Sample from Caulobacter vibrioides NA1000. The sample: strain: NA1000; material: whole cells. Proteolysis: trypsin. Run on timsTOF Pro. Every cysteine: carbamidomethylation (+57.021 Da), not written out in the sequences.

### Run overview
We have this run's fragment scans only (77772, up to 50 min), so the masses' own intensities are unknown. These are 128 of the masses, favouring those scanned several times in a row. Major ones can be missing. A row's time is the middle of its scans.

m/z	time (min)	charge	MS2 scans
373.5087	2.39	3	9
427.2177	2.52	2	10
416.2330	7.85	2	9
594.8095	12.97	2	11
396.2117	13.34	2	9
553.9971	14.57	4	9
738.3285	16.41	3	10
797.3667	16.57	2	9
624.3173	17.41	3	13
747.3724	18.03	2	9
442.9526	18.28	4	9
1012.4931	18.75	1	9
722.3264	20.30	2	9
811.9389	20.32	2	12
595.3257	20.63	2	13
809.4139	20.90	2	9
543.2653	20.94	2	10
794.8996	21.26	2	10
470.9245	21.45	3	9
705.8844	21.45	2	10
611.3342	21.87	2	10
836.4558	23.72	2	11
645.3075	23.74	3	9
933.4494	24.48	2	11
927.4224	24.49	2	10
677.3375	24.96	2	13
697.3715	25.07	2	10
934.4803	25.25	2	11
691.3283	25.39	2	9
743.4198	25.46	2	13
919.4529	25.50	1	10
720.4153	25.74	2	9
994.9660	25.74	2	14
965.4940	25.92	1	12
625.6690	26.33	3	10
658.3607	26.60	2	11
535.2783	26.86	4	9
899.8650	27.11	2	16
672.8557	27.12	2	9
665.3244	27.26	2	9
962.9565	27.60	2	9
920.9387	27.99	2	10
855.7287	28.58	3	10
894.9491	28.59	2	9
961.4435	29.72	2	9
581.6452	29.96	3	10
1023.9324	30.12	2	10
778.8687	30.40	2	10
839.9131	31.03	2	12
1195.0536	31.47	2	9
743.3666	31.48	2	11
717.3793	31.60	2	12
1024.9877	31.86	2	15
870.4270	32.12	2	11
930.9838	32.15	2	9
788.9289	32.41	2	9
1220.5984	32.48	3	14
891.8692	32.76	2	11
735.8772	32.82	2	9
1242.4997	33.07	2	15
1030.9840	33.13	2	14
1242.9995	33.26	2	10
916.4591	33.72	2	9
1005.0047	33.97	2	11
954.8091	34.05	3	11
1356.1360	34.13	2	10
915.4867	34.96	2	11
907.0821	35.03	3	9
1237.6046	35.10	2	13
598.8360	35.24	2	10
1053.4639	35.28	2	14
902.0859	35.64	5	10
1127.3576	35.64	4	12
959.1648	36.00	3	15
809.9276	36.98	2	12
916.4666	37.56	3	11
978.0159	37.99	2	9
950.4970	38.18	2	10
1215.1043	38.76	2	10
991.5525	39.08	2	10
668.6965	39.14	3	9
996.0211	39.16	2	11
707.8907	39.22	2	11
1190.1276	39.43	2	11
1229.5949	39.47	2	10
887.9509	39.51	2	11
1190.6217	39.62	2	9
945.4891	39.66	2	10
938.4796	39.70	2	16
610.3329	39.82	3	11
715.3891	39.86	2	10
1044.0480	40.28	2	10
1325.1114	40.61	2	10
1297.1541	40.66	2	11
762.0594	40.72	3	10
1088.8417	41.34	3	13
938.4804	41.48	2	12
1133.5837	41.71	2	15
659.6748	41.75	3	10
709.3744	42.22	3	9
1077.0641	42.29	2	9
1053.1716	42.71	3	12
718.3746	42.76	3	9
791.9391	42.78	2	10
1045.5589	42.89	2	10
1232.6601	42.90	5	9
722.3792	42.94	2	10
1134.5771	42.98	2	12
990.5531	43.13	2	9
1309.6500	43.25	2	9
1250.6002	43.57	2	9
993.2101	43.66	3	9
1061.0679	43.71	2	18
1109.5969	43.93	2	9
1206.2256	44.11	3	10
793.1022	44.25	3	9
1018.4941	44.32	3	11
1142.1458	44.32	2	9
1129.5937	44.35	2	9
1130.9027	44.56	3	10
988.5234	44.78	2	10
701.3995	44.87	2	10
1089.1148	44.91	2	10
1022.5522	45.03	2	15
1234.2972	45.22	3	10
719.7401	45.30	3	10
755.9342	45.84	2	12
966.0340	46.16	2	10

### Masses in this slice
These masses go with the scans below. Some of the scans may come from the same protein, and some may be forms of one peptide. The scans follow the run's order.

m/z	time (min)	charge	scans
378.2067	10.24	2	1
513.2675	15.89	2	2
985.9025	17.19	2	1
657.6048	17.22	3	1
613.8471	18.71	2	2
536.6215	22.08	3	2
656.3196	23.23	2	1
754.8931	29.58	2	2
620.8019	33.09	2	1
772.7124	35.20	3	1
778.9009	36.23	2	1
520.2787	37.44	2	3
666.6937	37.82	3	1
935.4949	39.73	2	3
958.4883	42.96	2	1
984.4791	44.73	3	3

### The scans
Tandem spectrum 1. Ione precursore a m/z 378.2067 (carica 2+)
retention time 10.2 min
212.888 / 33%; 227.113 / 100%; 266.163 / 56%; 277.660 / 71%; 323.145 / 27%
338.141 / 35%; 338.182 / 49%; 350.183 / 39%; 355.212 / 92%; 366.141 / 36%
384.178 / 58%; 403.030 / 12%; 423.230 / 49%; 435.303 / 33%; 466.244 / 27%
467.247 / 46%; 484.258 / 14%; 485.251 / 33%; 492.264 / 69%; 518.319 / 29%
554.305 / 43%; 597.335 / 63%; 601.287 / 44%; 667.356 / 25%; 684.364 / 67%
Suggested sequence: ASLEAHK
Conf.: 99%
Alternative assignments: none found
Protein: Ribonuclease R (rnr, A0A0H3CAS2)
Fragment annotation:
m/z 266.163: y2-H2O
m/z 338.182: y3-NH3
m/z 355.212: y3
m/z 466.244: y4-H2O
m/z 484.258: y4
m/z 597.335: y5
m/z 684.364: y6

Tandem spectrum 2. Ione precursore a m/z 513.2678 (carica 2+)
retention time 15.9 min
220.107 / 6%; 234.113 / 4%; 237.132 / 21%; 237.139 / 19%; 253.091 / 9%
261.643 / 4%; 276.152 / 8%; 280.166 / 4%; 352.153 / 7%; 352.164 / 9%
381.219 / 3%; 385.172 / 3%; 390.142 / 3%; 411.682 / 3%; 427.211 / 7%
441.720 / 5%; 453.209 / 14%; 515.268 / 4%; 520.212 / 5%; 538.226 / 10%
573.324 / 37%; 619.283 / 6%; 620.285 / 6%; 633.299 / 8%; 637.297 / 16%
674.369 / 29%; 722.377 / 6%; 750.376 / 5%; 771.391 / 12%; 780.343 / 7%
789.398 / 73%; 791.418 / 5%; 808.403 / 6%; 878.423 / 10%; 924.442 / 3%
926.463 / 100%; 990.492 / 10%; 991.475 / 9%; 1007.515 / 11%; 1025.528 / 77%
Suggested sequence: VHDTPSLEK
Conf.: 99%
Alternative assignments: none found
Protein: Ribonuclease R (rnr, A0A0H3CAS2)
Fragment annotation:
m/z 237.132: b2
m/z 253.091: internal-HD
m/z 276.152: y2
m/z 352.164: b3
m/z 453.209: b4
m/z 573.324: y5
m/z 619.283: b6-H2O
m/z 637.297: b6
m/z 674.369: y6
m/z 722.377: a7
m/z 750.376: b7
m/z 771.391: y7-H2O
m/z 789.398: y7
m/z 926.463: y8
m/z 1025.528: p

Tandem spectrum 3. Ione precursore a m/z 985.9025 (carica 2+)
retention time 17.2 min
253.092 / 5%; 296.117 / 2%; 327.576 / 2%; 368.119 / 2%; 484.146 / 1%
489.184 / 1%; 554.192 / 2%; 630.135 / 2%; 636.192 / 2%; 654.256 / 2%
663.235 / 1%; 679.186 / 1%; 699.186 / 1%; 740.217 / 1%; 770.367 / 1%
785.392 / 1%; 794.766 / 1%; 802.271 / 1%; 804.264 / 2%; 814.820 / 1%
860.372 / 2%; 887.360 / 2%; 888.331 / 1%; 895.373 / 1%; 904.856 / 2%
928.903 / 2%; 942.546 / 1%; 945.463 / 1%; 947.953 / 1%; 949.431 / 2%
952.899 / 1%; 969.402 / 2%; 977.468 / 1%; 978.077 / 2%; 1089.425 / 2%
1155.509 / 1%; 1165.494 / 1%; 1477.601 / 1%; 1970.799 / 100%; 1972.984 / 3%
Suggested sequence: DHDDAVYAHPDEDETNK
Conf.: 90%
Alternative assignments: none found
Protein: Ribonuclease R (rnr, A0A0H3CAS2)
Fragment annotation:
m/z 253.092: b2
m/z 368.119: b3
m/z 554.192: b5
m/z 887.360: b8
m/z 1155.509: y10

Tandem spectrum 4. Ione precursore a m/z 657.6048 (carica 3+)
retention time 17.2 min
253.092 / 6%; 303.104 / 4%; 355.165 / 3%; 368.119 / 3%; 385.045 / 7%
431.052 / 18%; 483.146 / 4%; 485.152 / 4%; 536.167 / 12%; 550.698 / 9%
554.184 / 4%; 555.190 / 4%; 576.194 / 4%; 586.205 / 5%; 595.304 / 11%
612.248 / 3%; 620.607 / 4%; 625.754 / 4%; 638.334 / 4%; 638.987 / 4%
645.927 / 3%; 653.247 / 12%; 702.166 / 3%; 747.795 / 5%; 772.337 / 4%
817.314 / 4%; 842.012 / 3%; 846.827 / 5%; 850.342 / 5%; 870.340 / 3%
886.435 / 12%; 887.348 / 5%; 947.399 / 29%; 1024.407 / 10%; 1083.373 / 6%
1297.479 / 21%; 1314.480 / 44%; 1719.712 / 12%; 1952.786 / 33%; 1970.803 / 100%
The same neutral mass as scan 3, at another charge and at about the same time. The peaks in common include scan 3's b2, b3, b5 and b8.
Suggested sequence: DHDDAVYAHPDEDETNK
Conf.: 99%
Alternative assignments: none found
Protein: Ribonuclease R (rnr, A0A0H3CAS2)
Fragment annotation:
m/z 253.092: b2
m/z 368.119: b3
m/z 483.146: b4
m/z 536.167: b5-H2O
m/z 554.184: b5
m/z 653.247: b6
m/z 846.827: b15-H2O++
m/z 850.342: y7
m/z 887.348: b8
m/z 947.399: y8
m/z 1024.407: b9
m/z 1970.803: p

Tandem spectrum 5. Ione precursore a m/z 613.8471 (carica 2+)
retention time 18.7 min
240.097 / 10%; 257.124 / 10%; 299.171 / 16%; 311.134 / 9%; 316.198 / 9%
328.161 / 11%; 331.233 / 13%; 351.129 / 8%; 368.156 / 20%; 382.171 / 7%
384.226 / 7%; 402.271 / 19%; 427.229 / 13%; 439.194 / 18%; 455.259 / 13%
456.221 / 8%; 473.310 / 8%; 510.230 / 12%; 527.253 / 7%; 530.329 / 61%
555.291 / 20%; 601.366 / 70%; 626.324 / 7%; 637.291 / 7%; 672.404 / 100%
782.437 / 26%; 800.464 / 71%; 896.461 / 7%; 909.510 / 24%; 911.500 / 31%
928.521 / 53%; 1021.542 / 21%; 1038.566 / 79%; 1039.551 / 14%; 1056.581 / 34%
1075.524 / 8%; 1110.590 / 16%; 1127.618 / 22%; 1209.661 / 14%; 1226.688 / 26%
Suggested sequence: VAQQQAAGAALAK
Conf.: 99%
Alternative assignments: none found
Protein: Lipoprotein (CCNA_01445, A0A0H3C6J5)
Fragment annotation:
m/z 257.124: internal-QQ
m/z 299.171: b3
m/z 328.161: internal-AQQ
m/z 331.233: y3
m/z 402.271: y4
m/z 427.229: b4
m/z 456.221: internal-AQQQ
m/z 473.310: y5
m/z 530.329: y6
m/z 555.291: b5
m/z 601.366: y7
m/z 626.324: b6
m/z 672.404: y8
m/z 800.464: y9
m/z 896.461: b10
m/z 911.500: y10-NH3
m/z 928.521: y10
m/z 1039.551: y11-NH3
m/z 1056.581: y11
m/z 1110.590: y12-NH3
m/z 1127.618: y12
m/z 1226.688: p

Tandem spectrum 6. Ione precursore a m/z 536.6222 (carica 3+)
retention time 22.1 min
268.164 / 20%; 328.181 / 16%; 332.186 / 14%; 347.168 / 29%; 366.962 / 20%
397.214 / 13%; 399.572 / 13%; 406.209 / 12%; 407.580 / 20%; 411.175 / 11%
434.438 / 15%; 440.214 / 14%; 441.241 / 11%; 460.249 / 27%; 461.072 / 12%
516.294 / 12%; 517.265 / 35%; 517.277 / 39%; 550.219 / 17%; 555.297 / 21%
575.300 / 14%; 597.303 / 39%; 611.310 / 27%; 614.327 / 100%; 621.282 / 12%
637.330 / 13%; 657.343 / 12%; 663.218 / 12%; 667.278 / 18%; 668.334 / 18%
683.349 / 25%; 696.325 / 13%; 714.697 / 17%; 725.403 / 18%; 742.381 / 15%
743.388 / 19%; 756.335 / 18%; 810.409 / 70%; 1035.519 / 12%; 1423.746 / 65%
Suggested sequence: LAPGKGEAAAGAPGLGDR
Conf.: 90%
Alternative assignments: none found
Protein: Ribonuclease R (rnr, A0A0H3CAS2)
Fragment annotation:
m/z 268.164: internal-PGL
m/z 347.168: y3
m/z 440.214: internal-PGLGD
m/z 460.249: y4
m/z 517.277: y5
m/z 597.303: y6-NH3
m/z 614.327: y6
m/z 668.334: y7-NH3
m/z 742.381: y8
m/z 1423.746: y16

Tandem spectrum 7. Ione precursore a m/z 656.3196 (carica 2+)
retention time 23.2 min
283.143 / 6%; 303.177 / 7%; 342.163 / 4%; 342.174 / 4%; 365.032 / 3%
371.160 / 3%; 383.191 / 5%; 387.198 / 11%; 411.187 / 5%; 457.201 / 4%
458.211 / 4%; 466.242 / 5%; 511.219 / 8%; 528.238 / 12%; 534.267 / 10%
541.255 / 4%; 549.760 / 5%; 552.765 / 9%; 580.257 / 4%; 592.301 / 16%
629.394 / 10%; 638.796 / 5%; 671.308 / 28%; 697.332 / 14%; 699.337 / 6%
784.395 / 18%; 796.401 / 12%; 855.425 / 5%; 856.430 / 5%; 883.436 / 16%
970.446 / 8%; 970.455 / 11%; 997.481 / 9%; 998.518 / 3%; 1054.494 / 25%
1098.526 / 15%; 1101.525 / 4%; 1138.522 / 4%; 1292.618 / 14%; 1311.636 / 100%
Suggested sequence: EKGNSVYFPDR
Conf.: 99%
Alternative assignments: none found
Protein: Ribonuclease R (rnr, A0A0H3CAS2)
Fragment annotation:
m/z 387.198: y3
m/z 534.267: y4
m/z 697.332: y5
m/z 796.401: y6
m/z 883.436: y7
m/z 997.481: y8
m/z 1054.494: y9
m/z 1311.636: p

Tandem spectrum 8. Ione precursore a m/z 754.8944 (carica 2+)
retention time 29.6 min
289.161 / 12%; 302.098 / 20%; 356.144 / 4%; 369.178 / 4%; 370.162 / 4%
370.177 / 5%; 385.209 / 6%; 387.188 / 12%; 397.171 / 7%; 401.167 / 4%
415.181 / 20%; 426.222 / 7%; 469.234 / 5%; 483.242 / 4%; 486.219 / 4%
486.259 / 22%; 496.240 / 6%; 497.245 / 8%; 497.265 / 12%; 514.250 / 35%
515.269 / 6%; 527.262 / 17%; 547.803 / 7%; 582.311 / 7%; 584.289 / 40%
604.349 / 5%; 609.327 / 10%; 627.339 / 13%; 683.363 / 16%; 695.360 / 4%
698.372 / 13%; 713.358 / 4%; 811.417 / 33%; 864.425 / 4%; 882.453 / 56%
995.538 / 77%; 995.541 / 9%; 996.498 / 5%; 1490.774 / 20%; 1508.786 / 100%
Suggested sequence: EGDLVLAQVGTHGGR
Conf.: 99%
Alternative assignments: none found
Protein: Ribonuclease R (rnr, A0A0H3CAS2)
Fragment annotation:
m/z 289.161: y3
m/z 302.098: b3
m/z 385.209: internal-GDLV
m/z 387.188: a4
m/z 397.171: b4-H2O
m/z 415.181: b4
m/z 426.222: y4
m/z 486.259: a5
m/z 496.240: b5-H2O
m/z 514.250: b5
m/z 527.262: y5
m/z 547.803: y11++
m/z 584.289: y6
m/z 604.349: y12++
m/z 609.327: b6-H2O
m/z 627.339: b6
m/z 683.363: y7
m/z 698.372: b7
m/z 811.417: y8
m/z 882.453: y9
m/z 995.538: y10
m/z 1508.786: p

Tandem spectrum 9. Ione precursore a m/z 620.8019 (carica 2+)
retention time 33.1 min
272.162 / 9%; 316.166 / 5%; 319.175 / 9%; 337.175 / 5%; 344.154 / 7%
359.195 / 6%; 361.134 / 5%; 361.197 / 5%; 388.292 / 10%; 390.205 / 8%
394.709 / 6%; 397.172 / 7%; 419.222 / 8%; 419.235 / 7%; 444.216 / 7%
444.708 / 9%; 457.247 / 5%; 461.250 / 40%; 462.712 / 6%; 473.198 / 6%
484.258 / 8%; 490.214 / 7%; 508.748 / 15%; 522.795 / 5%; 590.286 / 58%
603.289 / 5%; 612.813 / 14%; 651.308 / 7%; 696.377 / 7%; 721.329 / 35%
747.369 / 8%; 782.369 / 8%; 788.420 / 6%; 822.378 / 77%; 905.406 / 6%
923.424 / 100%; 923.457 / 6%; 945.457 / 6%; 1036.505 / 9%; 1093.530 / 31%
Suggested sequence: FGITTMEAASGR
Conf.: 65%
Alternative assignments: FGLTTMEAASGR (confidence 35%)
The sequence fits with Ile and with Leu.
Protein: Beta-glucosidase (CCNA_02220, A0A0H3C9V1)
Fragment annotation (top candidate):
m/z 272.162: internal-GIT
m/z 319.175: y3
m/z 390.205: y4
m/z 419.235: b4
m/z 444.216: y5-NH3
m/z 461.250: y5
m/z 590.286: y6
m/z 651.308: b6
m/z 721.329: y7
m/z 822.378: y8
m/z 905.406: y9-H2O
m/z 923.424: y9
m/z 1036.505: y10
m/z 1093.530: y11

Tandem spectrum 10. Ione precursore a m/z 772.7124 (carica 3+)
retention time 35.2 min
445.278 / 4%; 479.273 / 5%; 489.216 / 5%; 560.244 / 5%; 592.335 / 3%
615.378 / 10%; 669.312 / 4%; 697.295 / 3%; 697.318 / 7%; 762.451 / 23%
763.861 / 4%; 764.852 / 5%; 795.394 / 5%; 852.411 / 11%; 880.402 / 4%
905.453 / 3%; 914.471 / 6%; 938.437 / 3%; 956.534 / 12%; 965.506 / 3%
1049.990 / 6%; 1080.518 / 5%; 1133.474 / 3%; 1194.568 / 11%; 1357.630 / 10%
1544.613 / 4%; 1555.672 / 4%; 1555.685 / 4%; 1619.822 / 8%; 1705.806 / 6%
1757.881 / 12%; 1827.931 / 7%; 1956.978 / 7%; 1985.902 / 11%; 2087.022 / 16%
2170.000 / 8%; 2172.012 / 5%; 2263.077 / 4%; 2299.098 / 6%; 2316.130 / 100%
Suggested sequence: TQMQAHYSADNIGHFGLNLAK
Conf.: 99%
Alternative assignments: none found
Protein: Ribonuclease R (rnr, A0A0H3CAS2)
Fragment annotation:
m/z 445.278: y4
m/z 489.216: b4
m/z 560.244: b5
m/z 592.335: y11++
m/z 615.378: y6
m/z 669.312: a6
m/z 697.318: b6
m/z 762.451: y7
m/z 905.453: y17-H2O++
m/z 914.471: y17++
m/z 956.534: y9
m/z 1049.990: b19++
m/z 1133.474: b10
m/z 1619.822: y15
m/z 1827.931: y17
m/z 1985.902: b18
m/z 2087.022: y19
m/z 2170.000: b20
m/z 2316.130: p
Probably co-isolated: SVYNDLGM(+15.99)TLADTK/2 at m/z 772.37, with y7 795.394, y8 852.411, y9 965.506, y11 1194.568, y12 1357.630

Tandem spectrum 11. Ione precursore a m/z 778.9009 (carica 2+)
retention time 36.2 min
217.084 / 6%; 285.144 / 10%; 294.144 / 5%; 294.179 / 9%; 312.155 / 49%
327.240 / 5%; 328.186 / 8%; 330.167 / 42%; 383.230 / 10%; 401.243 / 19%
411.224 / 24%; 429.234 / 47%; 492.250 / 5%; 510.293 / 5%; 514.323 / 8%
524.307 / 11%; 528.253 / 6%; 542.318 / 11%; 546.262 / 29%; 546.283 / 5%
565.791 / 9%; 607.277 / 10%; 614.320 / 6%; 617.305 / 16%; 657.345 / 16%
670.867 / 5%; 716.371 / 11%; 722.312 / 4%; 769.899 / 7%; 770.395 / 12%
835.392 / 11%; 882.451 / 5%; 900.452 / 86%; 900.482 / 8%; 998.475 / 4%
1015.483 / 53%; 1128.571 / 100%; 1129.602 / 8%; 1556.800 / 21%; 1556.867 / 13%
Suggested sequence: ESLVLDPSVAHDFK
Conf.: 99%
Alternative assignments: none found
Protein: Ribonuclease R (rnr, A0A0H3CAS2)
Fragment annotation:
m/z 217.084: b2
m/z 294.179: y2
m/z 312.155: b3-H2O
m/z 328.186: internal-VLD
m/z 330.167: b3
m/z 411.224: b4-H2O
m/z 429.234: b4
m/z 514.323: a5
m/z 524.307: b5-H2O
m/z 528.253: y4-H2O
m/z 542.318: b5
m/z 546.262: y4
m/z 565.791: b11-H2O++
m/z 614.320: y11++
m/z 617.305: y5
m/z 657.345: b6
m/z 670.867: y12++
m/z 716.371: y6
m/z 769.899: p-H2O++
m/z 770.395: p-NH3++
m/z 882.451: y8-H2O
m/z 900.452: y8
m/z 1015.483: y9
m/z 1128.571: y10
m/z 1556.800: p

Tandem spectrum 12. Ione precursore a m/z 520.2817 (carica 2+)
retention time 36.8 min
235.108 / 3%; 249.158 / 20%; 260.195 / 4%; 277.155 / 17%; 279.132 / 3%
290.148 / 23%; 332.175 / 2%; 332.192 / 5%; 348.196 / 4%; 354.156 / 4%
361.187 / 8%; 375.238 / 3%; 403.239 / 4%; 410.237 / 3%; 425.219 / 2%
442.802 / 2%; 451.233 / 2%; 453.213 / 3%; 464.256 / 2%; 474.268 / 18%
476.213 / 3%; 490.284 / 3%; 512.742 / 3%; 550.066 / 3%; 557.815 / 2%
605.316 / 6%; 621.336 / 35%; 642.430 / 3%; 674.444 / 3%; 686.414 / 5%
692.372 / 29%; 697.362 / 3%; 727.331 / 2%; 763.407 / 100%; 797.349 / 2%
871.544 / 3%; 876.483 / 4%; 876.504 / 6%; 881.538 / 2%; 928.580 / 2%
Suggested sequence: YIAAFLADR
Conf.: 99%
Alternative assignments: none found
Protein: Ribonuclease R (rnr, A0A0H3CAS2)
Fragment annotation:
m/z 249.158: a2
m/z 277.155: b2
m/z 290.148: y2
m/z 348.196: b3
m/z 361.187: y3
m/z 474.268: y4
m/z 621.336: y5
m/z 692.372: y6
m/z 763.407: y7
m/z 876.504: y8

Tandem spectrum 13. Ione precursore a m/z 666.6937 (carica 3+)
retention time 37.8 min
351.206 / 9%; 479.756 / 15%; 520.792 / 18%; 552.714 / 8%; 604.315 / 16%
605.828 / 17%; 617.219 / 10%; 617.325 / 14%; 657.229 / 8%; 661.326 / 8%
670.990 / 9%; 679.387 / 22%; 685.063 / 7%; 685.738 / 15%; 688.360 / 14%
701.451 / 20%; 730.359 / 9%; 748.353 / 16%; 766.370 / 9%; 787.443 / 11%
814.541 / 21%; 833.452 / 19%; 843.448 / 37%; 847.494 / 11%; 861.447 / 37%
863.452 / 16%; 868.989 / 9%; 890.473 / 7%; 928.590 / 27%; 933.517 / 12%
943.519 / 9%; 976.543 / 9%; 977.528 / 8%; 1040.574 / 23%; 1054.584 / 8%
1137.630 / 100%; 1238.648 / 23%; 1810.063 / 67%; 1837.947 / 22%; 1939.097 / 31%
Suggested sequence: KGFAEAGSLPPVGVADVVER
Conf.: 99%
Alternative assignments: none found
Protein: Ribonuclease R (rnr, A0A0H3CAS2)
Fragment annotation:
m/z 351.206: internal-PPVG
m/z 479.756: b10++
m/z 520.792: y10++
m/z 604.315: b6
m/z 617.325: y5
m/z 661.326: b7
m/z 688.360: y6
m/z 730.359: b8-H2O
m/z 748.353: b8
m/z 787.443: y7
m/z 833.452: y17++
m/z 843.448: b9-H2O
m/z 861.447: b9
m/z 943.519: y9
m/z 1040.574: y10
m/z 1137.630: y11

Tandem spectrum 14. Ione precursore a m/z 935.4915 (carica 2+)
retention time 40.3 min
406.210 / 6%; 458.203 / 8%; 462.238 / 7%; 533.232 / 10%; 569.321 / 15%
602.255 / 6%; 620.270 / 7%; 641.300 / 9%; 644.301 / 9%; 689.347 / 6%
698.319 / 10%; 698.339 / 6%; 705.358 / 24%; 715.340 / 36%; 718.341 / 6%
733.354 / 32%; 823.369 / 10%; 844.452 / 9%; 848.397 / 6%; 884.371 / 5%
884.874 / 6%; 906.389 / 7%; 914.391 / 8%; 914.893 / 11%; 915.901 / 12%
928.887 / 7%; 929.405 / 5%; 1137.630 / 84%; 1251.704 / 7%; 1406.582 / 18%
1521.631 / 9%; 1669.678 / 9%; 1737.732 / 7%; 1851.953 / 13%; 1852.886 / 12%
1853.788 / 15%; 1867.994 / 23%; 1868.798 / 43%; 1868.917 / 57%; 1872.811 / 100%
Compared with scan 13, the neutral mass is about 128.09 Da lighter. The peaks in common include scan 13's y11. Shifted by that mass: scan 13's b7 to 533.232 (b6 here), b8 to 620.270 (b7 here), b9 to 733.354 (b8 here).
Suggested sequence: GFAEAGSLPPVGVADVVER
Conf.: 60%
Alternative assignments: none found
Protein: Ribonuclease R (rnr, A0A0H3CAS2), if the peptide is right
Fragment annotation:
m/z 458.203: b5-H2O
m/z 533.232: b6
m/z 569.321: y11++
m/z 602.255: b7-H2O
m/z 620.270: b7
m/z 705.358: a8
m/z 715.340: b8-H2O
m/z 733.354: b8
m/z 844.452: y8
m/z 1137.630: y11

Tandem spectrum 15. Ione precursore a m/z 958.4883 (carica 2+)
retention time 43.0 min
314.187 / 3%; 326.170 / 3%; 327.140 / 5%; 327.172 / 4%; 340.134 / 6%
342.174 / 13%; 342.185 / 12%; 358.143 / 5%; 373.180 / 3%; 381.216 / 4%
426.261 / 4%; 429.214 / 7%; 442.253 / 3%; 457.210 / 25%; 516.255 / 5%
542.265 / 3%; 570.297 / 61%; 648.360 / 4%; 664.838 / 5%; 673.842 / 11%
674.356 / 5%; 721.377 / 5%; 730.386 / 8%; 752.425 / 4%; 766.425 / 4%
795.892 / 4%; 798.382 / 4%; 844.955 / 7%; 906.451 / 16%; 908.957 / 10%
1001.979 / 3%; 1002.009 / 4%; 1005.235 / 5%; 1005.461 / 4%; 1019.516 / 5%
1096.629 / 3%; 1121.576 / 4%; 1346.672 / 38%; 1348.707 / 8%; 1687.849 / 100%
Suggested sequence: VEPMLPETLSNGLCSLR
Conf.: 99%
Alternative assignments: none found
Protein: Ribonuclease R (rnr, A0A0H3CAS2)
Fragment annotation:
m/z 326.170: b3
m/z 340.134: internal-EPM-H2O
m/z 342.185: internal-PML
m/z 358.143: internal-EPM
m/z 429.214: a4
m/z 457.210: b4
m/z 570.297: b5
m/z 648.360: y5
m/z 664.838: y12-H2O++
m/z 673.842: y12++
m/z 721.377: y13-H2O++
m/z 730.386: y13++
m/z 795.892: y14++
m/z 906.451: y8
m/z 908.957: y16++
m/z 1019.516: y9
m/z 1346.672: y12
m/z 1687.849: y15

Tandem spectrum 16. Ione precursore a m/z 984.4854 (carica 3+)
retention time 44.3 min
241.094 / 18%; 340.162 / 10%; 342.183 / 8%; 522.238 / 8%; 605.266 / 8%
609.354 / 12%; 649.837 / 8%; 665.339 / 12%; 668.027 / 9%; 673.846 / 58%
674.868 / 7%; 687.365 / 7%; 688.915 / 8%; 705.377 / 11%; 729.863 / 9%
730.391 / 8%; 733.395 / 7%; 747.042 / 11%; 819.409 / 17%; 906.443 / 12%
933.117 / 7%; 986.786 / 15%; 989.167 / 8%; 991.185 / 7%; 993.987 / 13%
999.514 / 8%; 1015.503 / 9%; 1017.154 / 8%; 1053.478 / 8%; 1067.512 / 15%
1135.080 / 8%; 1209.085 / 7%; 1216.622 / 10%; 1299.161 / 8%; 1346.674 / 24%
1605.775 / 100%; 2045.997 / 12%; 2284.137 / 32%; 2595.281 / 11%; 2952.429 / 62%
Compared with scan 15, this peptide measures about 1035.47 Da heavier. Recurring here: that scan's y8, y12, y12++ and y13++. Moved by the same mass: that scan's b5 to 1605.775 (b14 here).
Suggested sequence: GNSVYFPDRVEPMLPETLSNGLCSLR
Conf.: 90%
Alternative assignments: none found
Protein: Ribonuclease R (rnr, A0A0H3CAS2)
Fragment annotation:
m/z 241.094: b3-H2O
m/z 340.162: b4-H2O
m/z 342.183: internal-PML
m/z 665.339: y12-NH3++
m/z 673.846: y12++
m/z 687.365: y6-H2O
m/z 705.377: y6
m/z 730.391: y13++
m/z 819.409: y7
m/z 906.443: y8
m/z 1209.085: b22++
m/z 1346.674: y12
m/z 1605.775: b14
m/z 2045.997: b18
m/z 2284.137: y20

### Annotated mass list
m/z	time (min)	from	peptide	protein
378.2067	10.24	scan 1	ASLEAHK	rnr
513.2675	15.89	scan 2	VHDTPSLEK	rnr
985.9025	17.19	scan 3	DHDDAVYAHPDEDETNK	rnr
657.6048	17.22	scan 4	DHDDAVYAHPDEDETNK	rnr
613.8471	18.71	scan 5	VAQQQAAGAALAK	Lipoprotein (A0A0H3C6J5)
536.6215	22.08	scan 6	LAPGKGEAAAGAPGLGDR	rnr
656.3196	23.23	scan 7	EKGNSVYFPDR	rnr
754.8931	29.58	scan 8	EGDLVLAQVGTHGGR	rnr
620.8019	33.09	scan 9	FGITTMEAASGR (I or L uncertain)	Beta-glucosidase (A0A0H3C9V1)
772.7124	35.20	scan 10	TQMQAHYSADNIGHFGLNLAK	rnr
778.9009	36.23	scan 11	ESLVLDPSVAHDFK	rnr
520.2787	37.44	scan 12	YIAAFLADR	rnr
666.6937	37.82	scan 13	KGFAEAGSLPPVGVADVVER	rnr
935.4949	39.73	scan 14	GFAEAGSLPPVGVADVVER (uncertain)	rnr, if the peptide is right
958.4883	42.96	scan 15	VEPMLPETLSNGLCSLR	rnr
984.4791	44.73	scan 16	GNSVYFPDRVEPMLPETLSNGLCSLR	rnr

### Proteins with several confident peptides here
- Scans 1, 2, 3, 4, 6, 7, 8, 10, 11, 12, 13, 15 and 16: 12 peptides of Ribonuclease R (rnr, A0A0H3CAS2). These scans cover residues 72-91, 113-130, 180-208, 280-296, 324-351, 455-461, 489-497, 546-566 and 630-638 of its 760 residues. Scan 14 may belong here too.